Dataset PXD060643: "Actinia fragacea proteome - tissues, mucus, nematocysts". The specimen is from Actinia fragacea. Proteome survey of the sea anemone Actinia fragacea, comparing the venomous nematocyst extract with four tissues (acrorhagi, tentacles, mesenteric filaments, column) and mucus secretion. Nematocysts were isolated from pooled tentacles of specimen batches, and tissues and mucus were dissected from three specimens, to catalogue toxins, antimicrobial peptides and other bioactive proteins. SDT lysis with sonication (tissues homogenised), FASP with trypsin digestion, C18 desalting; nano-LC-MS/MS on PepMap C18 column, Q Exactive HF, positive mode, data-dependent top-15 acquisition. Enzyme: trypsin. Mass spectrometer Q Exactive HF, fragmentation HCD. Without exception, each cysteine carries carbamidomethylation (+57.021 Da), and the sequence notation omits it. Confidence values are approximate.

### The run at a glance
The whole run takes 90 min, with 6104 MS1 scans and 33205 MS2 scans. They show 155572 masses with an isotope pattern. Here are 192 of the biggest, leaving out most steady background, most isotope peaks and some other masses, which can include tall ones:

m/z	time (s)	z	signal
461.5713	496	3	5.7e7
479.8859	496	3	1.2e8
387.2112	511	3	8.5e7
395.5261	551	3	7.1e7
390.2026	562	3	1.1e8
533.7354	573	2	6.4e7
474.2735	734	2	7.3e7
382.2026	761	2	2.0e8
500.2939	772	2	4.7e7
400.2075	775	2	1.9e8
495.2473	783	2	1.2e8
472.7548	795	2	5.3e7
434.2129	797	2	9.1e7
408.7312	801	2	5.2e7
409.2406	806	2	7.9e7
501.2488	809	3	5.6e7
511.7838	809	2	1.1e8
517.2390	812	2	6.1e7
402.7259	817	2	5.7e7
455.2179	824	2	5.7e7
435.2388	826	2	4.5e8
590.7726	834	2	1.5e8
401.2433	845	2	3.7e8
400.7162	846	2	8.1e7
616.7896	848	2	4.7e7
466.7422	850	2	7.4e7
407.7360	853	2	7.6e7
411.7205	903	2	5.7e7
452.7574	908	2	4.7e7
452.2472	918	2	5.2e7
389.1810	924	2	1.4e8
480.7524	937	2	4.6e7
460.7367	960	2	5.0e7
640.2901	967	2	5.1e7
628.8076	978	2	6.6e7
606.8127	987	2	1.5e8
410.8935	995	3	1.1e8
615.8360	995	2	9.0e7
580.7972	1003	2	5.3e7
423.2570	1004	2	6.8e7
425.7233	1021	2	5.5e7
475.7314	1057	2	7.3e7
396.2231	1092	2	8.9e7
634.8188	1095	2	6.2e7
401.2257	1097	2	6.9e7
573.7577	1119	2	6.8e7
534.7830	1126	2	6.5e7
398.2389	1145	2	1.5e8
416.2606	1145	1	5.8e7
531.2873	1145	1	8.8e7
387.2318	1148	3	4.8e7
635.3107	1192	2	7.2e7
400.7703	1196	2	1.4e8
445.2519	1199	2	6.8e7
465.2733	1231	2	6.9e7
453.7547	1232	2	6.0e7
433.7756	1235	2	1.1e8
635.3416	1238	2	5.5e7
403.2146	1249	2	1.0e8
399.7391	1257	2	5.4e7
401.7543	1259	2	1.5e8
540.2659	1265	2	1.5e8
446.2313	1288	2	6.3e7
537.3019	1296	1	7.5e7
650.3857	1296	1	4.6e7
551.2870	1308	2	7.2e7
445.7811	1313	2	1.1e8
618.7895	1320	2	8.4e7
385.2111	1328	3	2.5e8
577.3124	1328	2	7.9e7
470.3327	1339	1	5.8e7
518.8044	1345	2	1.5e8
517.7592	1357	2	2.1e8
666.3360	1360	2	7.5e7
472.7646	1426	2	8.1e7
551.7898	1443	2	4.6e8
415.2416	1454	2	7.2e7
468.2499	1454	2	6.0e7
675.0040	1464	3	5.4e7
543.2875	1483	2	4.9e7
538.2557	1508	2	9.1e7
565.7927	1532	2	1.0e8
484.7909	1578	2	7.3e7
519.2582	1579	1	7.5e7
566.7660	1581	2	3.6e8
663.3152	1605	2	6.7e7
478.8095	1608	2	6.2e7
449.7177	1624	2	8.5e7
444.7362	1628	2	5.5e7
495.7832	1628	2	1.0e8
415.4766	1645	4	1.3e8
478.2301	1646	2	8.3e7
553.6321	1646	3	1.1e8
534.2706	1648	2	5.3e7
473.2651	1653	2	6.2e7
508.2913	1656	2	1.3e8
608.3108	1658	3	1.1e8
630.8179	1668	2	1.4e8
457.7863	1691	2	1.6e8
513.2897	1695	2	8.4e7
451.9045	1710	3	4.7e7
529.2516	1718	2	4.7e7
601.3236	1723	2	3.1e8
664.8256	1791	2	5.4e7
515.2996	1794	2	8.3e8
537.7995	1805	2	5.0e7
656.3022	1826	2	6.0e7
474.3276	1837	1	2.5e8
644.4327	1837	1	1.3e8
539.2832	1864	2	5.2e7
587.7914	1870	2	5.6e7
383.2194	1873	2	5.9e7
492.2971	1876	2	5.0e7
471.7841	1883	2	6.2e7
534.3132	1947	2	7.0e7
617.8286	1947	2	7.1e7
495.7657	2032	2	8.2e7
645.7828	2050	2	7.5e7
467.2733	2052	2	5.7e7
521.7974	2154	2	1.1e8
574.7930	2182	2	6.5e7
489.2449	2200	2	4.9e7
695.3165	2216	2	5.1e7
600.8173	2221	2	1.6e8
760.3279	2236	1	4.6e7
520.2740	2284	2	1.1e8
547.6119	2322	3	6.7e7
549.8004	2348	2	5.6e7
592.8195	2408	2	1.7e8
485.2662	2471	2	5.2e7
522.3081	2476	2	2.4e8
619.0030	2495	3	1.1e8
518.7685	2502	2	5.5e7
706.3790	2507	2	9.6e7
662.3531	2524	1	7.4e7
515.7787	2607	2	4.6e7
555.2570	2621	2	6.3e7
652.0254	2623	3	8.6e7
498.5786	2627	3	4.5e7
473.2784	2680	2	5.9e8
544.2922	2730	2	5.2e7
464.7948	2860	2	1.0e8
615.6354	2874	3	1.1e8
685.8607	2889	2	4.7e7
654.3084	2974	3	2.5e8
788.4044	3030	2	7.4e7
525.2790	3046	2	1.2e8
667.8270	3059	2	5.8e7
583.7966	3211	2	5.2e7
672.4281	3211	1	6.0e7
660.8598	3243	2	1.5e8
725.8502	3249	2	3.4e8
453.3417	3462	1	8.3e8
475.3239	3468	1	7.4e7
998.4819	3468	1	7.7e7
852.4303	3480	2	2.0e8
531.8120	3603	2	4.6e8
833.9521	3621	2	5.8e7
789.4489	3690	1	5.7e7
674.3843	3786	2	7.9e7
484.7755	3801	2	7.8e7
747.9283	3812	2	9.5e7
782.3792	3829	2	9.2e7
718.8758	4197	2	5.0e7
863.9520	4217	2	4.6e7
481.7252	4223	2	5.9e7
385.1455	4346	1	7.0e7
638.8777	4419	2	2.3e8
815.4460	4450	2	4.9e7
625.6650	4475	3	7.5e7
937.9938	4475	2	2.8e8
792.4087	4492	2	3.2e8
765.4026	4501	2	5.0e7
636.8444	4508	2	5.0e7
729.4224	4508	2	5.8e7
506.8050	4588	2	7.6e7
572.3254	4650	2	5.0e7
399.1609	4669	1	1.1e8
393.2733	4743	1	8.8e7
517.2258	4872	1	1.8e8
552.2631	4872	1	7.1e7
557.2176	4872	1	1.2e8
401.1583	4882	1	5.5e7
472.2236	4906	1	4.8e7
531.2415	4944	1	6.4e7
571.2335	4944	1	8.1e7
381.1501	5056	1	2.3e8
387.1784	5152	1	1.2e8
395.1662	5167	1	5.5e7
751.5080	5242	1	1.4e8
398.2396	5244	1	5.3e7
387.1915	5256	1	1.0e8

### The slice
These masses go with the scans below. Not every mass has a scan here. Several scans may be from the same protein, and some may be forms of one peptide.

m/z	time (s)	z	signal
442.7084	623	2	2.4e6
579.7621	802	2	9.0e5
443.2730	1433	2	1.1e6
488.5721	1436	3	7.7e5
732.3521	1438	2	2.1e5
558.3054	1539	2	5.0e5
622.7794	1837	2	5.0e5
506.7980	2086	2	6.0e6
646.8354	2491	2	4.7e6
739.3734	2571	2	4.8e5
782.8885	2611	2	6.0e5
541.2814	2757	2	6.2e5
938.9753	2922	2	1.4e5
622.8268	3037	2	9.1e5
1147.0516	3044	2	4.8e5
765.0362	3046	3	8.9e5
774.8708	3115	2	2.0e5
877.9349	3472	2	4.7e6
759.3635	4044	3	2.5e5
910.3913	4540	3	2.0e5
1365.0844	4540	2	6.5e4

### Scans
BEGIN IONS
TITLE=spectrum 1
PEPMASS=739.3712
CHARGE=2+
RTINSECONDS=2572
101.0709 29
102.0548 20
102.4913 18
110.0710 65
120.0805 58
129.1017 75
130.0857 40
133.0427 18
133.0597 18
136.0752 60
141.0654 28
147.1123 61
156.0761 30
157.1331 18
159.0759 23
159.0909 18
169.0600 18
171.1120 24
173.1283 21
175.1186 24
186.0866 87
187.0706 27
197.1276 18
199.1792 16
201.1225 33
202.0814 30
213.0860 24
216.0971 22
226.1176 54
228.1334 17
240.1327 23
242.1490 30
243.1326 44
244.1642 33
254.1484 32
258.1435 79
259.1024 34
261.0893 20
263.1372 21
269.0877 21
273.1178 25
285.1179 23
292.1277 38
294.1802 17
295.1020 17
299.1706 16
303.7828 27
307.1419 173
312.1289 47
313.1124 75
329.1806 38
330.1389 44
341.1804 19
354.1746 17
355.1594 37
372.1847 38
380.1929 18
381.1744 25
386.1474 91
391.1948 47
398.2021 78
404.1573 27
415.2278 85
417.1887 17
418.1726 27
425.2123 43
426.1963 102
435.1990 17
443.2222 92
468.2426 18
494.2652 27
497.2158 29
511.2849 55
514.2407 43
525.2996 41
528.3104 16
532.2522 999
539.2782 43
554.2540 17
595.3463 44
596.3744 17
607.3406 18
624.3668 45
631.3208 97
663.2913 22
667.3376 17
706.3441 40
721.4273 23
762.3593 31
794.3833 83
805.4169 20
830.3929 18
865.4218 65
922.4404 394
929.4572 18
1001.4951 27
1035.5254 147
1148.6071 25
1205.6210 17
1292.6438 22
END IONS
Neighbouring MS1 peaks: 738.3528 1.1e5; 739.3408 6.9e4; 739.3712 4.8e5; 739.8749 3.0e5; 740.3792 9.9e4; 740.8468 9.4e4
Ions assigned:
| m/z | ion |
|---|---|
| 147.1123 | y1+ +K |
| 307.1419 | y2+ +C |
| 435.1990 | y3+ +Q |
| 532.2522 | y4+ +P |
| 631.3208 | y5+ +V |
| 794.3833 | y6+ +Y |
| 865.4218 | y7+ +A |
| 922.4404 | y8+ +G |
| 1035.5254 | y9+ +I |
| 1148.6071 | y10+ +L |
| 1205.6210 | y11+ +G |
| 186.0866 | b2+ +AN |
| 273.1178 | b3+ +S |
| 330.1389 | b4+ +G |
| 443.2222 | b5+ +L |
| 129.1017 | y1-H2O+ |
| 130.0857 | y1-NH3+ |
| 417.1887 | y3-H2O+ |
| 418.1726 | y3-NH3+ |
| 514.2407 | y4-H2O+ |
| 169.0600 | b2-NH3+ |
| 312.1289 | b4-H2O+ |
| 313.1124 | b4-NH3+ |
| 425.2123 | b5-H2O+ |
| 426.1963 | b5-NH3+ |
| 539.2782 | b6-NH3+ |
| 667.3376 | b8-NH3+ |
| 830.3929 | b9-NH3+ |
| 415.2278 | a5+ |
| 171.1120 | internal GL |
| 197.1276 | internal VP |
| 202.0814 | internal NS |
| 226.1176 | internal PQ |
| 240.1327 | internal SGL-H2O |
| 242.1490 | internal IGA |
| 258.1435 | internal SGL |
| 259.1024 | internal NSG |
| 263.1372 | internal YV |
| 292.1277 | internal GAY |
| 372.1847 | internal NSGL |
| 386.1474 | internal PQC |
| 391.1948 | internal GAYV |
| 101.0709 | immonium Q |
| 133.0427 | immonium C(cam) |
| 136.0752 | immonium Y |
Hits:
1. ANSGLIGAYVPQCK (0.98)

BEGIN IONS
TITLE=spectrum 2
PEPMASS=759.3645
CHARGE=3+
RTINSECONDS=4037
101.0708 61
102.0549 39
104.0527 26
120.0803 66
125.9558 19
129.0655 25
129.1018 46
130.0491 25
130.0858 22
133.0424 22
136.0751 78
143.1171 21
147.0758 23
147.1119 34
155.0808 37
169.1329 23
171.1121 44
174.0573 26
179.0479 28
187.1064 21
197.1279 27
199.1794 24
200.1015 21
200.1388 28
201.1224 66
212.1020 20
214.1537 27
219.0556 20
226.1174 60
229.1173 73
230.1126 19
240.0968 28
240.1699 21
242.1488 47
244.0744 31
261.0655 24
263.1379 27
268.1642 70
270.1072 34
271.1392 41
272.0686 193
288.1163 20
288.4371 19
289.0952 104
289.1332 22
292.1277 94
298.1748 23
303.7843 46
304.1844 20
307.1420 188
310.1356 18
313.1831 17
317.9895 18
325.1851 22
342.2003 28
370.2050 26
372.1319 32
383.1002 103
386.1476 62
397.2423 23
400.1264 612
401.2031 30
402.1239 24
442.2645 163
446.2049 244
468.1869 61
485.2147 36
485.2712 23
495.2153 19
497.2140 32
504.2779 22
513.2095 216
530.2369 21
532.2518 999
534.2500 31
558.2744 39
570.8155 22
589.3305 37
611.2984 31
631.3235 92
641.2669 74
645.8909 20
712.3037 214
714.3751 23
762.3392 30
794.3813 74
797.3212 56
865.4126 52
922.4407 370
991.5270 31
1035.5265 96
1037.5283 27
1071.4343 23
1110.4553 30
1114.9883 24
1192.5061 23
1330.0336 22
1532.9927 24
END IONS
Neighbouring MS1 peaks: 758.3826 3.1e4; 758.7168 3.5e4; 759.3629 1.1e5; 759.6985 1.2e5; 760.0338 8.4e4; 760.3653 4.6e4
Ions assigned: -
Hits: not identified

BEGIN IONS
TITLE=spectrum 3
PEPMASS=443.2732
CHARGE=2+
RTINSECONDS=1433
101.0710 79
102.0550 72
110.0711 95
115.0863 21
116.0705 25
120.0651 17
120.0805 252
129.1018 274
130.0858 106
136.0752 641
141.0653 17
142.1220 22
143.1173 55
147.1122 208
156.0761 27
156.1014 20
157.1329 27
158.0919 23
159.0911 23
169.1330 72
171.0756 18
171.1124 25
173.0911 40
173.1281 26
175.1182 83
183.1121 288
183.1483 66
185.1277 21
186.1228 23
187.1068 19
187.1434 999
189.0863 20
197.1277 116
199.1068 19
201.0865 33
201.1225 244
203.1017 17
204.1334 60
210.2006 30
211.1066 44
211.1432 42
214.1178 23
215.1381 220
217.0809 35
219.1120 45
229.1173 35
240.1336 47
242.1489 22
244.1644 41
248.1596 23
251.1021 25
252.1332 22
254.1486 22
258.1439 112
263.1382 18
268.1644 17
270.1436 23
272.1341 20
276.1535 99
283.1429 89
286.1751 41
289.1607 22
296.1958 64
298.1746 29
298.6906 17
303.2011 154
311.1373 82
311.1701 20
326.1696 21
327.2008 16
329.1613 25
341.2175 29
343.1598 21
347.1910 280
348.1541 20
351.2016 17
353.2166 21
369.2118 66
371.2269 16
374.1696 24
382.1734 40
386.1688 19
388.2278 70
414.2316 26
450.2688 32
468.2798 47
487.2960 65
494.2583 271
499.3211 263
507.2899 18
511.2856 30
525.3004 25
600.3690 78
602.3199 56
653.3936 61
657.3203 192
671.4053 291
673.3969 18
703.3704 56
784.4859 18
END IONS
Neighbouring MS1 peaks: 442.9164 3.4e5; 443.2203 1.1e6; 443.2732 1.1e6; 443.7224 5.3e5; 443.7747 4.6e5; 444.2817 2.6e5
Ions assigned:
| m/z | ion |
|---|---|
| 147.1122 | y1+ +K |
| 204.1334 | y2+ +G |
| 303.2011 | y3+ +V |
| 499.3211 | y5+ +PV |
| 600.3690 | y6+ +T |
| 671.4053 | y7+ +A |
| 784.4859 | y8+ +L |
| 215.1381 | b2+ +TL |
| 286.1751 | b3+ +A |
| 129.1018 | y1-H2O+ |
| 130.0858 | y1-NH3+ |
| 186.1228 | y2-H2O+ |
| 187.1068 | y2-NH3+ |
| 653.3936 | y7-H2O+ |
| 327.2008 | y7-H2O++ |
| 197.1277 | b2-H2O+ |
| 268.1644 | b3-H2O+ |
| 369.2118 | b4-H2O+ |
| 187.1434 | a2+ |
| 252.1332 | internal ATP-H2O |
| 270.1436 | internal ATP |
| 296.1958 | internal PVV |
| 298.1746 | internal TPV |
| 353.2166 | internal PVVG |
Hits:
1. TLATPVVGK (0.99)

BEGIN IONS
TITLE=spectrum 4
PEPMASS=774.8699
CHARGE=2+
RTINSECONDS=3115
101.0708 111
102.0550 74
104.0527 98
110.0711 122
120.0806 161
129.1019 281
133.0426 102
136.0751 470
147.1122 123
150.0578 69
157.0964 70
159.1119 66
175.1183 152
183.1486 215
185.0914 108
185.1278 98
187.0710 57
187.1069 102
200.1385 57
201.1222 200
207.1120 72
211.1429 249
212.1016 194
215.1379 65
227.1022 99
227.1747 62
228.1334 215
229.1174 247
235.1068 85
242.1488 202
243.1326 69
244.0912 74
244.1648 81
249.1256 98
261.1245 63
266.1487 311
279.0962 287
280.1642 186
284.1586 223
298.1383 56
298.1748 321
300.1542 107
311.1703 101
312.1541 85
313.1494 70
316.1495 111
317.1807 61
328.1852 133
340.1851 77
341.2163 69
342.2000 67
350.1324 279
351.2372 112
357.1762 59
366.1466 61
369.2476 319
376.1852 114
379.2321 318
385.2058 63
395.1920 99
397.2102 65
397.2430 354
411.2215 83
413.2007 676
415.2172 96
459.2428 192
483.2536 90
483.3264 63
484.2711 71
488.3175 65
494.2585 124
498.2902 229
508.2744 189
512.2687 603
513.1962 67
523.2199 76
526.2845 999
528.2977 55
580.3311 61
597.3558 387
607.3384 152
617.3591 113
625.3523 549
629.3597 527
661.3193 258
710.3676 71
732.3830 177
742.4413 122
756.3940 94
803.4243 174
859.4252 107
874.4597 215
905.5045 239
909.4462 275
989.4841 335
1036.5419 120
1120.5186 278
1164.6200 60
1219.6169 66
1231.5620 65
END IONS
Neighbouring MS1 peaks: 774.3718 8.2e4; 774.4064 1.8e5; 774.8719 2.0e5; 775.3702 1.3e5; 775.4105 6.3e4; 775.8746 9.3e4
Ions assigned:
| m/z | ion |
|---|---|
| 147.1122 | y1+ +K |
| 629.3597 | y6+ |
| 742.4413 | y7+ +I |
| 905.5045 | y8+ +Y |
| 1036.5419 | y9+ +M |
| 279.0962 | b2+ +YD |
| 350.1324 | b3+ +A |
| 513.1962 | b4+ +Y |
| 129.1019 | y1-H2O+ |
| 104.0527 | immonium M |
| 136.0751 | immonium Y |
Hits:
1. YDAYMYIPNTAVK (0.90)

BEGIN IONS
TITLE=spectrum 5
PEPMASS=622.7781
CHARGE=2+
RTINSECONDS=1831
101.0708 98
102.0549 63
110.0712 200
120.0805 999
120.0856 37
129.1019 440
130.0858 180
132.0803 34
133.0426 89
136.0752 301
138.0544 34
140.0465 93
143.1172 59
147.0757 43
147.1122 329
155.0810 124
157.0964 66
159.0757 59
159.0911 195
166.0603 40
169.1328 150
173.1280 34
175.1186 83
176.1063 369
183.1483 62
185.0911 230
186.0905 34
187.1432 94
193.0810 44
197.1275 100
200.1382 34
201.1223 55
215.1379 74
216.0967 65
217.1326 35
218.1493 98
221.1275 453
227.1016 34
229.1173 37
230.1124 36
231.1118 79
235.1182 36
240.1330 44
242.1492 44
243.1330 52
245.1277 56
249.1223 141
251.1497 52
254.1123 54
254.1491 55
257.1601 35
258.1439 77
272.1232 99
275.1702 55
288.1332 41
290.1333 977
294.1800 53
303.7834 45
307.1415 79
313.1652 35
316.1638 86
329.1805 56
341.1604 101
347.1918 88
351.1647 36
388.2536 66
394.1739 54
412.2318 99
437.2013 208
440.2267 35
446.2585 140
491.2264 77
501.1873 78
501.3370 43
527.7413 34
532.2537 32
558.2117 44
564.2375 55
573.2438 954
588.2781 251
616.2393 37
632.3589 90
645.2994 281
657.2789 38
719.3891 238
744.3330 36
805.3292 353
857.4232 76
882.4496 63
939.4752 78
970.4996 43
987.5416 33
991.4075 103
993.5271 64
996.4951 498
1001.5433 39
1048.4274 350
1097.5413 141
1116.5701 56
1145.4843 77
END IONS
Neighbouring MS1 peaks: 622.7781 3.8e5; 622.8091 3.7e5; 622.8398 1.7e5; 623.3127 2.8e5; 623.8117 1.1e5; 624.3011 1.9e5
Ions assigned:
| m/z | ion |
|---|---|
| 147.1122 | y1+ +K |
| 307.1415 | y2+ +C |
| 394.1739 | y3+ +S |
| 491.2264 | y4+ +P |
| 588.2781 | y5+ +P |
| 645.2994 | y6+ +G |
| 805.3292 | y7+ +C |
| 991.4075 | y8+ +W |
| 1048.4274 | y9+ +G |
| 1145.4843 | y10+ +P |
| 573.2438 | y10++ |
| 197.1275 | b2+ +VP |
| 254.1491 | b3+ +G |
| 440.2267 | b4+ +W |
| 657.2789 | b6+ +CG |
| 129.1019 | y1-H2O+ |
| 130.0858 | y1-NH3+ |
| 564.2375 | y10-H2O++ |
| 169.1328 | a2+ |
| 412.2318 | a4+ |
| 341.1604 | internal PGW |
| 501.1873 | internal PGWC |
| 558.2117 | internal PGWCG |
| 133.0426 | immonium C(cam) |
| 159.0911 | immonium W |
Hits:
1. VPGWCGPPSCK (0.99)

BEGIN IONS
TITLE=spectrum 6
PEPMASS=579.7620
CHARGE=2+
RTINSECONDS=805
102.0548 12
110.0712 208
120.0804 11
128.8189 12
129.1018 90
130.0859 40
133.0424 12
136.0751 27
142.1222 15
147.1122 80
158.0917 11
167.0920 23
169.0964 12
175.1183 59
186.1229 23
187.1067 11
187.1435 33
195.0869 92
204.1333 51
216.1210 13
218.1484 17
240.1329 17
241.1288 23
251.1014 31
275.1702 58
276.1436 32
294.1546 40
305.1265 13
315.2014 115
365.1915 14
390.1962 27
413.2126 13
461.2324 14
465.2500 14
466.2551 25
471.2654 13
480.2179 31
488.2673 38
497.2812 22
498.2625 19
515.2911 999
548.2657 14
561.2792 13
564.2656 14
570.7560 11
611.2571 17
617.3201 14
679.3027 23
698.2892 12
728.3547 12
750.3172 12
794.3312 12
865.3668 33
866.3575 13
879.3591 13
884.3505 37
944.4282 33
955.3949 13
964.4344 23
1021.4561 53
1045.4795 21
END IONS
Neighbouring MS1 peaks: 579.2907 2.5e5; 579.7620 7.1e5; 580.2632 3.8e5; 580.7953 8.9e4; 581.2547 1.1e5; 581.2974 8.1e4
Ions assigned:
| m/z | ion |
|---|---|
| 147.1122 | y1+ +K |
| 204.1333 | y2+ +G |
| 275.1702 | y3+ +A |
| 390.1962 | y4+ +D |
| 461.2324 | y5+ +A |
| 548.2657 | y6+ +S |
| 679.3027 | y7+ +M |
| 794.3312 | y8+ +D |
| 865.3668 | y9+ +A |
| 964.4344 | y10+ +V |
| 1021.4561 | y11+ +G |
| 195.0869 | b2+ +HG |
| 294.1546 | b3+ +V |
| 365.1915 | b4+ +A |
| 480.2179 | b5+ +D |
| 611.2571 | b6+ +M |
| 698.2892 | b7+ +S |
| 884.3505 | b9+ +AD |
| 955.3949 | b10+ +A |
| 129.1018 | y1-H2O+ |
| 130.0859 | y1-NH3+ |
| 186.1229 | y2-H2O+ |
| 187.1067 | y2-NH3+ |
| 276.1436 | b3-H2O+ |
| 167.0920 | a2+ |
| 570.7560 | precursor-H2O++ |
| 110.0712 | immonium H |
Hits:
1. HGVADMSADAGK (0.99)

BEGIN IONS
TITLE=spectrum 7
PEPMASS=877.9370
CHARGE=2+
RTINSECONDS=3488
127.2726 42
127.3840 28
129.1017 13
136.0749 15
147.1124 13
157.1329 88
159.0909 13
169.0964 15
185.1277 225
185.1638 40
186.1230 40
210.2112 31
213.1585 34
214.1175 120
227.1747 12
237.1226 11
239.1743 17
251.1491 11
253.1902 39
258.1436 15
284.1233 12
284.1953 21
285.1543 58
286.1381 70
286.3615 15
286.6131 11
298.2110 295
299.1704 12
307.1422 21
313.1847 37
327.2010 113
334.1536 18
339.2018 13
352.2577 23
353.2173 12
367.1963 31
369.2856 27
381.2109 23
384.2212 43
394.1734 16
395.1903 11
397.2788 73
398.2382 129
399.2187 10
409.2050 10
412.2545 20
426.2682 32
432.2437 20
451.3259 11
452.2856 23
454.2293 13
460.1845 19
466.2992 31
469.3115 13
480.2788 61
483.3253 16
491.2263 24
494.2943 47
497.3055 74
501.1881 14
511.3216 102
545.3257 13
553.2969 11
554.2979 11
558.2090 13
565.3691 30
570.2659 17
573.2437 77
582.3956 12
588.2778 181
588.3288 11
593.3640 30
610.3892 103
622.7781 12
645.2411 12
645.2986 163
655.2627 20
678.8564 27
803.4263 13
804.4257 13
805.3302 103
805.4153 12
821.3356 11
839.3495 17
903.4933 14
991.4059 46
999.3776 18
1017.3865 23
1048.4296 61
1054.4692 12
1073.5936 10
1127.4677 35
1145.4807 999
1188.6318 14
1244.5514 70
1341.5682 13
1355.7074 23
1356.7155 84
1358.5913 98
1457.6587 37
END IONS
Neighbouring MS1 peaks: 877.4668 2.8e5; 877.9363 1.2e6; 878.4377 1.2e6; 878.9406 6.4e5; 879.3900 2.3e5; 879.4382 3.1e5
Compared with scan 5, this peptide measures about 510.32 Da heavier. Recurring here: that scan's y4+, y5+, y6+, y7+, y8+, y9+, y10+ and y10++.
Ions assigned:
| m/z | ion |
|---|---|
| 147.1124 | y1+ +K |
| 307.1422 | y2+ +C |
| 394.1734 | y3+ +S |
| 491.2263 | y4+ +P |
| 588.2778 | y5+ +P |
| 645.2986 | y6+ +G |
| 805.3302 | y7+ +C |
| 991.4059 | y8+ +W |
| 1048.4296 | y9+ +G |
| 1145.4807 | y10+ +P |
| 573.2437 | y10++ |
| 1244.5514 | y11+ +V |
| 622.7781 | y11++ |
| 1358.5913 | y12+ +N |
| 1457.6587 | y13+ +V |
| 185.1277 | b2+ +AI |
| 298.2110 | b3+ +I |
| 397.2788 | b4+ +V |
| 511.3216 | b5+ +N |
| 610.3892 | b6+ +V |
| 129.1017 | y1-H2O+ |
| 570.2659 | y5-H2O+ |
| 1127.4677 | y10-H2O+ |
| 1341.5682 | y12-NH3+ |
| 494.2943 | b5-NH3+ |
| 593.3640 | b6-NH3+ |
| 157.1329 | a2+ |
| 369.2856 | a4+ |
| 483.3253 | a5+ |
| 582.3956 | a6+ |
| 185.1638 | internal IV-CO |
| 186.1230 | internal VN-CO |
| 213.1585 | internal IV |
| 214.1175 | internal VN |
| 227.1747 | internal II |
| 313.1847 | internal VNV |
| 327.2010 | internal IVN |
| 426.2682 | internal IVNV |
| 501.1881 | internal PGWC |
| 558.2090 | internal PGWCG |
| 655.2627 | internal PGWCGP |
| 159.0909 | immonium W |
Hits:
1. AIIVNVPGWCGPPSCK (0.99)

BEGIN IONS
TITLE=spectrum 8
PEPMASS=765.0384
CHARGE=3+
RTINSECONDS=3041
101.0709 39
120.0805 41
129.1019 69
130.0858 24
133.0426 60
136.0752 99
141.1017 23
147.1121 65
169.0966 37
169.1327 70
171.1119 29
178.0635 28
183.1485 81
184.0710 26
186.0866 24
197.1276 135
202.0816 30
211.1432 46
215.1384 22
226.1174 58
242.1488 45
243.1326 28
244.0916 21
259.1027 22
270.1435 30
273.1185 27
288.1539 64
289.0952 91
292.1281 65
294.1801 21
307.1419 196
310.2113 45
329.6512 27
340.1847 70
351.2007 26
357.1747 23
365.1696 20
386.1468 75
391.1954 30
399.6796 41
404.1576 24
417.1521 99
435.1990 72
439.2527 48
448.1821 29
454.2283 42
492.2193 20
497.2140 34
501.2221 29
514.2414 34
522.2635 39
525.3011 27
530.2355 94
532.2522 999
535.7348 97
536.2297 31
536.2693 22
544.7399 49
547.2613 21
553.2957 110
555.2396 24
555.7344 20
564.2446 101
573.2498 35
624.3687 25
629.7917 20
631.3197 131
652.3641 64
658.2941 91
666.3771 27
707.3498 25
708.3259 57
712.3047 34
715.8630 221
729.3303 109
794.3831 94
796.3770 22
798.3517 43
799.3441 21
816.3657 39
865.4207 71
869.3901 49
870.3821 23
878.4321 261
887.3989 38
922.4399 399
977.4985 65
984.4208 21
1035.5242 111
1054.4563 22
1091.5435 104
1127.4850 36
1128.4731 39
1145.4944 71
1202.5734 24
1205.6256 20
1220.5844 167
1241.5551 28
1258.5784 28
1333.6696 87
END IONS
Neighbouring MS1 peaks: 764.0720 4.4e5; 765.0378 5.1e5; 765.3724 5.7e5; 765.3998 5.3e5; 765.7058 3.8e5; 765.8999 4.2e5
Against scan 1, this peptide measures about 815.37 Da heavier. The peaks in common include that scan's y3+, y4+, y5+, y6+, y7+, y8+, y9+ and y11+. Shifted by that mass: that scan's b4+ to 1145.4944 (b11+ here), b5+ to 1258.5784 (b12+ here).
Ions assigned:
| m/z | ion |
|---|---|
| 147.1121 | y1+ +K |
| 307.1419 | y2+ +C |
| 435.1990 | y3+ +Q |
| 532.2522 | y4+ +P |
| 631.3197 | y5+ +V |
| 794.3831 | y6+ +Y |
| 865.4207 | y7+ +A |
| 922.4399 | y8+ +G |
| 1035.5242 | y9+ +I |
| 1205.6256 | y11+ +GL |
| 289.0952 | b2+ +CQ |
| 417.1521 | b3+ +Q |
| 530.2355 | b4+ +L |
| 658.2941 | b5+ +Q |
| 729.3303 | b6+ +A |
| 816.3657 | b7+ +S |
| 887.3989 | b8+ +A |
| 1145.4944 | b11+ +NSG |
| 1258.5784 | b12+ +L |
| 129.1019 | y1-H2O+ |
| 130.0858 | y1-NH3+ |
| 514.2414 | y4-H2O+ |
| 712.3047 | b6-NH3+ |
| 798.3517 | b7-H2O+ |
| 869.3901 | b8-H2O+ |
| 984.4208 | b9-NH3+ |
| 1127.4850 | b11-H2O+ |
| 1128.4731 | b11-NH3+ |
| 1241.5551 | b12-NH3+ |
| 133.0426 | a1+ |
| 169.1327 | internal VP-CO |
| 171.1119 | internal GL |
| 184.0710 | internal NS-H2O |
| 186.0866 | internal AN |
| 197.1276 | internal VP |
| 202.0816 | internal NS |
| 226.1174 | internal PQ |
| 242.1488 | internal QL |
| 259.1027 | internal NSG |
| 273.1185 | internal SAN |
| 292.1281 | internal GAY |
| 386.1468 | internal PQC |
| 391.1954 | internal GAYV |
| 101.0709 | immonium Q |
| 136.0752 | immonium Y |
Hits:
1. CQQLQASANSGLIGAYVPQCK (0.99)

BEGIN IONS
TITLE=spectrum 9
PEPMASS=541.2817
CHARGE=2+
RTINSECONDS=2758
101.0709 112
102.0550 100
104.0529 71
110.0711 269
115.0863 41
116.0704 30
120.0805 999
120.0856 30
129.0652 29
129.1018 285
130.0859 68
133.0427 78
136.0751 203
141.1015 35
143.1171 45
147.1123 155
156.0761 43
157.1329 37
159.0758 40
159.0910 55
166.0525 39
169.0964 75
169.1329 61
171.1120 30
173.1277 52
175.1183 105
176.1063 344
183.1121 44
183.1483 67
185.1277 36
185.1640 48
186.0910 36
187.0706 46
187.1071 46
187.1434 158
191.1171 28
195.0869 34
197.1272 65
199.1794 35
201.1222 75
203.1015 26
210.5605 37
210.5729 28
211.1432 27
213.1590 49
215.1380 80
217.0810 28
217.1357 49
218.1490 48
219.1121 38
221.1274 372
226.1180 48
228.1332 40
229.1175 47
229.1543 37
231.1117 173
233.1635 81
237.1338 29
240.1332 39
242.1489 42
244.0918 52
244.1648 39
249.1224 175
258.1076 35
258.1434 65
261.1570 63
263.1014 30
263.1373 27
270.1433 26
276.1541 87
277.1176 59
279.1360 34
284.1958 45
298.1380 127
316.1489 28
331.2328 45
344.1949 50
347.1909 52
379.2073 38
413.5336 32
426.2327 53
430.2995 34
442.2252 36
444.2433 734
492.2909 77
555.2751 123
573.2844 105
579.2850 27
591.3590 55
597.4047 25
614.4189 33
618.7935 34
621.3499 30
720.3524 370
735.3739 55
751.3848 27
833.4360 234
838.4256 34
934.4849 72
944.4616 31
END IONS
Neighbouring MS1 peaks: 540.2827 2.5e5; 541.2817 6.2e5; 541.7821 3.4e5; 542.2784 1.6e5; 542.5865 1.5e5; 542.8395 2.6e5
Ions assigned:
| m/z | ion |
|---|---|
| 147.1123 | y1+ +K |
| 276.1541 | y2+ +E |
| 347.1909 | y3+ +A |
| 444.2433 | y4+ +P |
| 573.2844 | y5+ +E |
| 720.3524 | y6+ +F |
| 833.4360 | y7+ +I |
| 934.4849 | y8+ +T |
| 249.1224 | b2+ +FT |
| 735.3739 | b6+ |
| 129.1018 | y1-H2O+ |
| 130.0859 | y1-NH3+ |
| 258.1434 | y2-H2O+ |
| 426.2327 | y4-H2O+ |
| 555.2751 | y5-H2O+ |
| 231.1117 | b2-H2O+ |
| 344.1949 | b3-H2O+ |
| 221.1274 | a2+ |
| 141.1015 | internal PA-CO |
| 169.0964 | internal PA |
| 187.1434 | internal TI-CO |
| 197.1272 | internal TI-H2O |
| 215.1380 | internal TI |
| 233.1635 | internal IF-CO |
| 261.1570 | internal IF |
| 277.1176 | internal FE |
| 298.1380 | internal EPA |
| 102.0550 | immonium E |
| 120.0805 | immonium F |
Hits:
1. FTIFEPAEK (0.99)

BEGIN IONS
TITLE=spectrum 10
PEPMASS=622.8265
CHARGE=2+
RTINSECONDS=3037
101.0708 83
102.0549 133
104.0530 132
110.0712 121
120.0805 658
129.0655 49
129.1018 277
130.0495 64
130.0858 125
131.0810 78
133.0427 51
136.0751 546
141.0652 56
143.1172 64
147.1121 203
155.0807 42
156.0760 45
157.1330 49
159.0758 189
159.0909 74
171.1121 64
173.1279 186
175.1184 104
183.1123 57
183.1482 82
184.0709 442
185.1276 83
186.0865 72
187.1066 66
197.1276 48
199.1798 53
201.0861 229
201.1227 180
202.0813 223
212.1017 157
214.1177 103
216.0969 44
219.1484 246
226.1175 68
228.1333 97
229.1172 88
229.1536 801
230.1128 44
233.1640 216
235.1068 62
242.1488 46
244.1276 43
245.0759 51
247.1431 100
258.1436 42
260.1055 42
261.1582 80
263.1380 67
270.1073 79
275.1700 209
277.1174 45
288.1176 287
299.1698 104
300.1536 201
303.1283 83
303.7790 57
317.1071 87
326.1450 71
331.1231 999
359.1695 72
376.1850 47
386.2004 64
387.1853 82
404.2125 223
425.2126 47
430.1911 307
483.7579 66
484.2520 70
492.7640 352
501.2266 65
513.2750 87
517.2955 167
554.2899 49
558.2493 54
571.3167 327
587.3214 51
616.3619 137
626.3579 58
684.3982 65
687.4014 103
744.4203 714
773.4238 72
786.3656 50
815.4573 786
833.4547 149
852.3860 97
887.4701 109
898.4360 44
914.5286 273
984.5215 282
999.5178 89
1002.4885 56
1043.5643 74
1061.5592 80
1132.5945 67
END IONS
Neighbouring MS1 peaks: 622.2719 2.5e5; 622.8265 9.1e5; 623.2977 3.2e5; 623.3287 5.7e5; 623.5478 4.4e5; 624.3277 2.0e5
Ions assigned:
| m/z | ion |
|---|---|
| 147.1121 | y1+ +K |
| 275.1700 | y3+ +GA |
| 404.2125 | y4+ +E |
| 517.2955 | y5+ +I |
| 616.3619 | y6+ +V |
| 687.4014 | y7+ +A |
| 744.4203 | y8+ +G |
| 815.4573 | y9+ +A |
| 914.5286 | y10+ +V |
| 1043.5643 | y11+ +E |
| 202.0813 | b2+ +[+43.0058]-SA |
| 331.1231 | b3+ +E |
| 430.1911 | b4+ +V |
| 501.2266 | b5+ +A |
| 558.2493 | b6+ +G |
| 129.1018 | y1-H2O+ |
| 130.0858 | y1-NH3+ |
| 201.1227 | y2-NH3+ |
| 258.1436 | y3-NH3+ |
| 386.2004 | y4-H2O+ |
| 387.1853 | y4-NH3+ |
| 184.0709 | b2-H2O+ |
| 303.1283 | a3+ |
| 228.1333 | internal VAG |
| 299.1698 | internal VAGA |
| 300.1536 | internal AEV |
| 102.0549 | immonium E |
Hits:
1. [+43.0058]-SAEVAGAVIEGAK (0.90)

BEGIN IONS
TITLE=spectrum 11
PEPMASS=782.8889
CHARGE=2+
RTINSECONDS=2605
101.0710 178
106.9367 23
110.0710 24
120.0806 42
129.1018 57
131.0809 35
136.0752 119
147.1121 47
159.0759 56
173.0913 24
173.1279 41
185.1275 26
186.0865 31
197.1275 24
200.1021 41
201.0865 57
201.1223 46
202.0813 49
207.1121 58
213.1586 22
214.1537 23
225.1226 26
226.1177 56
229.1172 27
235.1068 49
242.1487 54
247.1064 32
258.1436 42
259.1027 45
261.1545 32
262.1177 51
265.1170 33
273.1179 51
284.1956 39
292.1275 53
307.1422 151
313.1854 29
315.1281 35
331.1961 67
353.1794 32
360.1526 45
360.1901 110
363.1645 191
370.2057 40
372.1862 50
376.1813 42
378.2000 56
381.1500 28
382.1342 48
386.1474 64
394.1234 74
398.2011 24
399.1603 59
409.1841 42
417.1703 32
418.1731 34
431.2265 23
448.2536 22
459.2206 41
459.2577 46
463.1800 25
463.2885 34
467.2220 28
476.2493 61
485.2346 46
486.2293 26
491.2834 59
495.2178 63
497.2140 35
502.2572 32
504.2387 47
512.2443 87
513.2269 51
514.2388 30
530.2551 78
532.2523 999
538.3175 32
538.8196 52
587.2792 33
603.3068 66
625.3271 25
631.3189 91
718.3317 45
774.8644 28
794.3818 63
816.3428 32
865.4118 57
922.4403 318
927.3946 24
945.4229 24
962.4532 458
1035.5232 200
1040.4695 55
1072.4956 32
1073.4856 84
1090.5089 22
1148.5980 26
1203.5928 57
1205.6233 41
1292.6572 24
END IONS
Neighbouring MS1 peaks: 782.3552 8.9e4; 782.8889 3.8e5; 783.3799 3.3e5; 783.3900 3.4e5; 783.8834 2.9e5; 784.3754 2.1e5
Compared with scan 1, this peptide measures about 87.04 Da heavier. Recurring here: that scan's y4+, y5+, y6+, y7+, y8+, y9+, y10+ and y11+. Shifted by that mass: scan 1's b2+ to 273.1179 (b3+ here), b3+ to 360.1526 (b4+ here), b4+ to 417.1703 (b5+ here), b5+ to 530.2551 (b6+ here).
Ions assigned:
| m/z | ion |
|---|---|
| 147.1121 | y1+ +K |
| 307.1422 | y2+ +C |
| 532.2523 | y4+ +PQ |
| 631.3189 | y5+ +V |
| 794.3818 | y6+ +Y |
| 865.4118 | y7+ +A |
| 922.4403 | y8+ +G |
| 1035.5232 | y9+ +I |
| 1148.5980 | y10+ +L |
| 1205.6233 | y11+ +G |
| 1292.6572 | y12+ +S |
| 159.0759 | b2+ +SA |
| 273.1179 | b3+ +N |
| 360.1526 | b4+ +S |
| 417.1703 | b5+ +G |
| 530.2551 | b6+ +L |
| 129.1018 | y1-H2O+ |
| 418.1731 | y3-NH3+ |
| 514.2388 | y4-H2O+ |
| 399.1603 | b5-H2O+ |
| 512.2443 | b6-H2O+ |
| 513.2269 | b6-NH3+ |
| 625.3271 | b7-H2O+ |
| 131.0809 | a2+ |
| 502.2572 | a6+ |
| 186.0865 | internal AN |
| 197.1275 | internal VP |
| 202.0813 | internal NS |
| 207.1121 | internal AY-CO |
| 226.1177 | internal PQ |
| 235.1068 | internal AY |
| 242.1487 | internal IGA |
| 258.1436 | internal SGL |
| 259.1027 | internal NSG |
| 284.1956 | internal GLI |
| 292.1275 | internal GAY |
| 360.1901 | internal YVP |
| 372.1862 | internal NSGL |
| 386.1474 | internal PQC |
| 431.2265 | internal AYVP |
| 101.0710 | immonium Q |
| 136.0752 | immonium Y |
Hits:
1. SANSGLIGAYVPQCK (0.99)

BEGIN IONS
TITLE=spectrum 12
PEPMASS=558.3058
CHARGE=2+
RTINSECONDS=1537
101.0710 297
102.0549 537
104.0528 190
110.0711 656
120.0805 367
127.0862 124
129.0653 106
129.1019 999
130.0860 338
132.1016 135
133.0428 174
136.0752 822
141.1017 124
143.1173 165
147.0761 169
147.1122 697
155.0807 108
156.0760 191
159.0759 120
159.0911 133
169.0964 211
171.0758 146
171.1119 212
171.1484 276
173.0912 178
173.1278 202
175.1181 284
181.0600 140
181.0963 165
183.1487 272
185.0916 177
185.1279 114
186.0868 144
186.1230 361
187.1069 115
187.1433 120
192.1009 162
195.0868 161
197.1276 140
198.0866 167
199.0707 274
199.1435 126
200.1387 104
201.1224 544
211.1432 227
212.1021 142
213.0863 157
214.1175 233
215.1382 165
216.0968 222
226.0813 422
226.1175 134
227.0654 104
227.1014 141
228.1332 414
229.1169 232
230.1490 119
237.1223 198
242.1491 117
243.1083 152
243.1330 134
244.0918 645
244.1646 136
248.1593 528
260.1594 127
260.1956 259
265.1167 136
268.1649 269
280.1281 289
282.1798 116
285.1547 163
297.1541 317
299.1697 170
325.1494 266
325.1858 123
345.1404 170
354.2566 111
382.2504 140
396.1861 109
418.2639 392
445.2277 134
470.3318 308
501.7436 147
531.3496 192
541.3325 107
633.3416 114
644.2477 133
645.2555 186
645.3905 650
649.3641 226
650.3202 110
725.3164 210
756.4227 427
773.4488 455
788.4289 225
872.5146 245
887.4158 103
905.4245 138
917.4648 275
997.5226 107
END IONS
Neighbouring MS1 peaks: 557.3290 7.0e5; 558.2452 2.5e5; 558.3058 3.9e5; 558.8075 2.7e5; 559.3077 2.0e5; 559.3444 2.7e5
Ions assigned:
| m/z | ion |
|---|---|
| 147.1122 | y1+ +K |
| 248.1593 | y2+ +T |
| 418.2639 | y4+ +GI |
| 531.3496 | y5+ +L |
| 645.3905 | y6+ +N |
| 773.4488 | y7+ +Q |
| 872.5146 | y8+ +V |
| 244.0918 | b2+ +EN |
| 129.1019 | y1-H2O+ |
| 130.0860 | y1-NH3+ |
| 230.1490 | y2-H2O+ |
| 756.4227 | y7-NH3+ |
| 226.0813 | b2-H2O+ |
| 227.0654 | b2-NH3+ |
| 325.1494 | b3-H2O+ |
| 102.0549 | a1+ |
| 216.0968 | a2+ |
| 285.1547 | internal NLG |
| 101.0710 | immonium Q |
Hits:
1. ENVQNLGITK (0.99)

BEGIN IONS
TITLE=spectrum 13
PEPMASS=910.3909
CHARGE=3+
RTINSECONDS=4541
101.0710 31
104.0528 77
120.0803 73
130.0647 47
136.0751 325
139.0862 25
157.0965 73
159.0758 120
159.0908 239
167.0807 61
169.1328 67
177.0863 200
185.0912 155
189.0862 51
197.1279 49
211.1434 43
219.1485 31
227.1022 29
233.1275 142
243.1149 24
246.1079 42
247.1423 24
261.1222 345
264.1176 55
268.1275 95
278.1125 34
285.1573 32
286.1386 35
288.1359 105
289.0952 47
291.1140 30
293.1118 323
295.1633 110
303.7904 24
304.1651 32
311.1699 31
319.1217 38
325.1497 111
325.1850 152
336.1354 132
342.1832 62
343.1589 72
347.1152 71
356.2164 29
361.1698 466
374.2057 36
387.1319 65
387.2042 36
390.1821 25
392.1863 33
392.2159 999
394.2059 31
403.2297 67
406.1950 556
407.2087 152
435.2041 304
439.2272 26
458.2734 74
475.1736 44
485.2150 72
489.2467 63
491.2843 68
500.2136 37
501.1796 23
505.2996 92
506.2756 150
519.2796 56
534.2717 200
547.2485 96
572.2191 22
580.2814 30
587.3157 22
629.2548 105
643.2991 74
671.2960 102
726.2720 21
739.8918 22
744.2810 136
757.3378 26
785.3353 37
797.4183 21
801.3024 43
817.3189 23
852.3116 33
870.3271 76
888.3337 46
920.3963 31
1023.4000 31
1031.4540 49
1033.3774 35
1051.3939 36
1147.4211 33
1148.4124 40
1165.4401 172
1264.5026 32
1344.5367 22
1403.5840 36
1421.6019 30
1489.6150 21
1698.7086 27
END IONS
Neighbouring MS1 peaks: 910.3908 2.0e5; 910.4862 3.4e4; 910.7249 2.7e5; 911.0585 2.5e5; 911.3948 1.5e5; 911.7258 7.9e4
Ions assigned:
| m/z | ion |
|---|---|
| 177.0863 | y2+ +TG |
| 264.1176 | y3+ +S |
| 361.1698 | y4+ +P |
| 547.2485 | y5+ +W |
| 1031.4540 | y9+ |
| 157.0965 | b2+ +VG |
| 288.1359 | b3+ +M |
| 435.2041 | b4+ +F |
| 534.2717 | b5+ +V |
| 920.3963 | b8+ +PEC |
| 1421.6019 | b13+ |
| 1698.7086 | b15+ +YN |
| 159.0758 | y2-H2O+ |
| 246.1079 | y3-H2O+ |
| 343.1589 | y4-H2O+ |
| 817.3189 | y7-H2O+ |
| 139.0862 | b2-H2O+ |
| 1403.5840 | b13-H2O+ |
| 407.2087 | a4+ |
| 506.2756 | a5+ |
| 268.1275 | internal PST-H2O |
| 286.1386 | internal PST |
| 311.1699 | internal NPV |
| 325.1850 | internal PVQ |
| 336.1354 | internal GMF |
| 387.1319 | internal PEC |
| 439.2272 | internal NPVQ |
| 475.1736 | internal QCW |
| 485.2150 | internal PVQC |
| 500.2136 | internal PECL |
| 629.2548 | internal PECLE |
| 671.2960 | internal PVQCW |
| 744.2810 | internal PECLED |
| 101.0710 | immonium Q |
| 104.0528 | immonium M |
| 120.0803 | immonium F |
| 136.0751 | immonium Y |
| 159.0908 | immonium W |
Hits:
1. VGMFVPECLEDGSYNPVQCWPSTG (0.90)

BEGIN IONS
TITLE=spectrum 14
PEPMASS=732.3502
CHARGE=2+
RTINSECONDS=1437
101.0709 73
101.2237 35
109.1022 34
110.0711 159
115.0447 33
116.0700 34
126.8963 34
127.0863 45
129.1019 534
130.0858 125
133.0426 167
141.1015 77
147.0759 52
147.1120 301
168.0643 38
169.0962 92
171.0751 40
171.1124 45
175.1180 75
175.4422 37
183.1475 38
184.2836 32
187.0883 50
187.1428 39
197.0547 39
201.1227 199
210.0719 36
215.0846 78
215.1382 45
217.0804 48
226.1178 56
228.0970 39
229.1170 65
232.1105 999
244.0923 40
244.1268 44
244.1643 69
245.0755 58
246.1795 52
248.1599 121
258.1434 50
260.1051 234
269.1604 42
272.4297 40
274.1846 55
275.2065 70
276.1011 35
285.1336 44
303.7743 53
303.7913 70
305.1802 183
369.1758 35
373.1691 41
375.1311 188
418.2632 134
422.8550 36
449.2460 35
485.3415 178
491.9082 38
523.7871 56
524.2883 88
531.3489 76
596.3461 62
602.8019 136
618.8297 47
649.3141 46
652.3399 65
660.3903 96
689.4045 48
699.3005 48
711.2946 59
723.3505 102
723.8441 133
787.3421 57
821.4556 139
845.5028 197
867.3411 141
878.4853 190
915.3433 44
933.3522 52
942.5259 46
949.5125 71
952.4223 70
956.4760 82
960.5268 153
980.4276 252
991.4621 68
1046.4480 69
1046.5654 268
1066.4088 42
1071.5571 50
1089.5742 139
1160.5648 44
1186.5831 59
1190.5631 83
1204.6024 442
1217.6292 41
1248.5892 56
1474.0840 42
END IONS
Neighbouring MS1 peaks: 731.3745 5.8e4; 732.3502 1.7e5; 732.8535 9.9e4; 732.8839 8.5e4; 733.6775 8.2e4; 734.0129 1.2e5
Ions assigned:
| m/z | ion |
|---|---|
| 147.1120 | y1+ +K |
| 248.1599 | y2+ +T |
| 305.1802 | y3+ +G |
| 418.2632 | y4+ +L |
| 531.3489 | y5+ +I |
| 660.3903 | y6+ +E |
| 845.5028 | y8+ +GK |
| 960.5268 | y9+ +D |
| 1089.5742 | y10+ +E |
| 1204.6024 | y11+ +D |
| 602.8019 | y11++ |
| 652.3399 | y12++ +V |
| 260.1051 | b2+ +CV |
| 375.1311 | b3+ +D |
| 933.3522 | b8+ |
| 1046.4480 | b9+ +I |
| 129.1019 | y1-H2O+ |
| 130.0858 | y1-NH3+ |
| 942.5259 | y9-H2O+ |
| 1071.5571 | y10-H2O+ |
| 1186.5831 | y11-H2O+ |
| 915.3433 | b8-H2O+ |
| 133.0426 | a1+ |
| 232.1105 | a2+ |
| 723.3505 | precursor-H2O++ |
| 723.8441 | precursor-NH3++ |
| 171.1124 | internal LG |
| 217.0804 | internal DE-CO |
| 245.0755 | internal DE |
| 258.1434 | internal KE |
Hits:
1. CVDEDGKEILGTK (0.99)

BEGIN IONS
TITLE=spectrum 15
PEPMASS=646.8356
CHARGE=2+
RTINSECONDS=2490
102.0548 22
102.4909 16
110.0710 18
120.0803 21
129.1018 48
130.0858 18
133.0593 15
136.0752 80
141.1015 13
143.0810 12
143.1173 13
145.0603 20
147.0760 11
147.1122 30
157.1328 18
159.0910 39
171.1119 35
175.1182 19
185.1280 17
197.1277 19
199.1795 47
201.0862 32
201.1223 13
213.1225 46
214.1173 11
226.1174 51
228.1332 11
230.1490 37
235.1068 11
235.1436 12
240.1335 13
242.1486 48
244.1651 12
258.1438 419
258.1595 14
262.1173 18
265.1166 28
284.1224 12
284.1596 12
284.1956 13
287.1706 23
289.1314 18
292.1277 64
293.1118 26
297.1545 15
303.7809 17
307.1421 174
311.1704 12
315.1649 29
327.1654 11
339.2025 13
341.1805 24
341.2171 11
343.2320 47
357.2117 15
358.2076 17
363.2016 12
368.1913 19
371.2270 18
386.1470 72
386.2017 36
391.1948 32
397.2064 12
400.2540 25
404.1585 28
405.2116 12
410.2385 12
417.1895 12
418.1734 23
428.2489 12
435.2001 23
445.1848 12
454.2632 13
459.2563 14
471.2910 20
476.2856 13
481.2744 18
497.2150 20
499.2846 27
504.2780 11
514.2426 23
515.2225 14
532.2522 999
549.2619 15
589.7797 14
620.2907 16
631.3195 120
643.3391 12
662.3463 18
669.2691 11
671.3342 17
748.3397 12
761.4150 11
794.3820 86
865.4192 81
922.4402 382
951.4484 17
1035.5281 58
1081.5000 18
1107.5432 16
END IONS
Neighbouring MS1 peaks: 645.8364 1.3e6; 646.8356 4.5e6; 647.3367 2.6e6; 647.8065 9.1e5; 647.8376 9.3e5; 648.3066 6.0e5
Against scan 1, the neutral mass is about 185.07 Da lighter. The peaks in common include that scan's y2+, y3+, y4+, y5+, y6+, y7+, y8+ and y9+. Shifted by that mass: scan 1's b5+ to 258.1438 (b3+ here).
Ions assigned:
| m/z | ion |
|---|---|
| 147.1122 | y1+ +K |
| 307.1421 | y2+ +C |
| 435.2001 | y3+ +Q |
| 532.2522 | y4+ +P |
| 631.3195 | y5+ +V |
| 794.3820 | y6+ +Y |
| 865.4192 | y7+ +A |
| 922.4402 | y8+ +G |
| 1035.5281 | y9+ +I |
| 145.0603 | b2+ +SG |
| 258.1438 | b3+ +L |
| 371.2270 | b4+ +I |
| 428.2489 | b5+ +G |
| 499.2846 | b6+ +A |
| 662.3463 | b7+ +Y |
| 761.4150 | b8+ +V |
| 129.1018 | y1-H2O+ |
| 130.0858 | y1-NH3+ |
| 289.1314 | y2-H2O+ |
| 417.1895 | y3-H2O+ |
| 418.1734 | y3-NH3+ |
| 514.2426 | y4-H2O+ |
| 515.2225 | y4-NH3+ |
| 240.1335 | b3-H2O+ |
| 410.2385 | b5-H2O+ |
| 481.2744 | b6-H2O+ |
| 230.1490 | a3+ |
| 343.2320 | a4+ |
| 400.2540 | a5+ |
| 471.2910 | a6+ |
| 143.1173 | internal GL-CO |
| 171.1119 | internal GL |
| 197.1277 | internal VP |
| 226.1174 | internal PQ |
| 235.1068 | internal AY |
| 242.1486 | internal IGA |
| 284.1956 | internal GLI |
| 292.1277 | internal GAY |
| 341.2171 | internal GLIG |
| 386.1470 | internal PQC |
| 391.1948 | internal GAYV |
| 405.2116 | internal IGAY |
| 136.0752 | immonium Y |
Hits:
1. SGLIGAYVPQCK (0.99)

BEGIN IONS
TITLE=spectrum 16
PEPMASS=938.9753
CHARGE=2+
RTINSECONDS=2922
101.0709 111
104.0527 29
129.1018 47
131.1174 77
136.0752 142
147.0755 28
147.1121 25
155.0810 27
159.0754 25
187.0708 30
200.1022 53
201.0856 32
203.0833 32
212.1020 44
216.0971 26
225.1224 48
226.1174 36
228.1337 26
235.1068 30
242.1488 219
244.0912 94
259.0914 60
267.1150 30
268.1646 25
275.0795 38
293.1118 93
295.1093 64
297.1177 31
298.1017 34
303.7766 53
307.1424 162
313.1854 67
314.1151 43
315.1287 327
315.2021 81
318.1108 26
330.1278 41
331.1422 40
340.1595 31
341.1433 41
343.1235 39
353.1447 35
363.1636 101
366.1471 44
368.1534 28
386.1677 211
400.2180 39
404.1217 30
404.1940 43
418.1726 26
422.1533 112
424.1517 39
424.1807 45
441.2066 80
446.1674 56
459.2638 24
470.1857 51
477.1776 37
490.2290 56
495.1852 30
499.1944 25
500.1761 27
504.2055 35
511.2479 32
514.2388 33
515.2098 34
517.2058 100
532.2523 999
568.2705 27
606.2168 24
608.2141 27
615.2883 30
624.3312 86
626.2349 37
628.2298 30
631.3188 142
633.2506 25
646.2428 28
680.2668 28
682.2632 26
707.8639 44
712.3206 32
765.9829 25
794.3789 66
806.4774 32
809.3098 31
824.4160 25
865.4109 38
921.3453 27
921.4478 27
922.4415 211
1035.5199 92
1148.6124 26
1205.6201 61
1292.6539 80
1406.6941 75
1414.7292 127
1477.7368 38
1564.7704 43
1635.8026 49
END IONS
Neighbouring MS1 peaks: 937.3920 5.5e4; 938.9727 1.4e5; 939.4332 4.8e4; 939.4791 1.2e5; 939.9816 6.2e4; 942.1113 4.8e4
Against scan 11, the neutral mass is about 312.17 Da heavier. Recurring here: scan 11's y5+, y6+, y7+, y8+, y9+, y10+, y11+ and y12+.
Ions assigned:
| m/z | ion |
|---|---|
| 147.1121 | y1+ +K |
| 307.1424 | y2+ +C |
| 532.2523 | y4+ +PQ |
| 631.3188 | y5+ +V |
| 794.3789 | y6+ +Y |
| 865.4109 | y7+ +A |
| 922.4415 | y8+ +G |
| 1035.5199 | y9+ +I |
| 1148.6124 | y10+ +L |
| 1205.6201 | y11+ +G |
| 1292.6539 | y12+ +S |
| 1406.6941 | y13+ +N |
| 1477.7368 | y14+ +A |
| 1564.7704 | y15+ +S |
| 1635.8026 | y16+ +A |
| 242.1488 | b2+ +LQ |
| 313.1854 | b3+ +A |
| 400.2180 | b4+ +S |
| 129.1018 | y1-H2O+ |
| 418.1726 | y3-NH3+ |
| 514.2388 | y4-H2O+ |
| 225.1224 | b2-NH3+ |
| 568.2705 | b6-NH3+ |
| 712.3206 | b8-NH3+ |
| 824.4160 | b9-H2O+ |
| 159.0754 | internal AS |
| 200.1022 | internal QA |
| 226.1174 | internal PQ |
| 235.1068 | internal AY |
| 101.0709 | immonium Q |
| 136.0752 | immonium Y |
Hits:
1. LQASANSGLIGAYVPQCK (0.99)

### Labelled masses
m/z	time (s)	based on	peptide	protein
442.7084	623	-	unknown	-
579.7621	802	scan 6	HGVADMSADAGK	Uncharacterized protein LOC116290565 (A0A6P8HLJ6)
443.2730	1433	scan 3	TLATPVVGK	Uncharacterized protein LOC116290565 (A0A6P8HLJ6)
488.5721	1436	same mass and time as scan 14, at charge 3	CVDEDGKEILGTK	Equistatin (A0A6P8I4D9)
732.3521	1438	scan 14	CVDEDGKEILGTK	Equistatin (A0A6P8I4D9)
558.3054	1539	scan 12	ENVQNLGITK	Uncharacterized protein LOC116290565 (A0A6P8HLJ6)
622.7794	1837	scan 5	VPGWCGPPSCK	Equistatin (A0A6P8I4D9)
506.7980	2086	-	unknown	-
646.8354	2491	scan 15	SGLIGAYVPQCK	Equistatin (A0A6P8I4D9)
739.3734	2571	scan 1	ANSGLIGAYVPQCK	Equistatin (A0A6P8I4D9)
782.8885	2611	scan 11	SANSGLIGAYVPQCK	Equistatin (A0A6P8I4D9)
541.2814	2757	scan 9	FTIFEPAEK	Uncharacterized protein LOC116291958 (A0A6P8HF54)
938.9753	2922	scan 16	LQASANSGLIGAYVPQCK	Equistatin (A0A6P8I4D9)
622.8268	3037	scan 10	[+43.0058]-SAEVAGAVIEGAK	DELTA-actitoxin-Afr1b (P0DUW8)
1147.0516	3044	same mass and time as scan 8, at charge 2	CQQLQASANSGLIGAYVPQCK	Equistatin (A0A6P8I4D9)
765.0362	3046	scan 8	CQQLQASANSGLIGAYVPQCK	Equistatin (A0A6P8I4D9)
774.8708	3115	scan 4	YDAYMYIPNTAVK	Uncharacterized protein LOC116290565 (A0A6P8HLJ6)
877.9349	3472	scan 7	AIIVNVPGWCGPPSCK	Equistatin (A0A6P8I4D9)
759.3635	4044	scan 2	unknown	-
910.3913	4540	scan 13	VGMFVPECLEDGSYNPVQCWPSTG	Equistatin (A0A6P8I4D9)
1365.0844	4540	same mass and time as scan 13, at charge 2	VGMFVPECLEDGSYNPVQCWPSTG	Equistatin (A0A6P8I4D9)

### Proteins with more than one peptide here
- Scans 1, 5, 7, 8, 11, 13, 14, 15 and 16: 9 peptides of Equistatin (LOC116298417, A0A6P8I4D9, Actinia tenebrosa). These scans cover residues 21-41, 60-72, 94-109 and 168-191 of its 215 residues.
- Scans 3, 4, 6 and 12: 4 peptides of Uncharacterized protein LOC116290565 (LOC116290565, A0A6P8HLJ6, Actinia tenebrosa). These scans cover residues 86-94, 144-153, 238-249 and 252-264 of its 371 residues.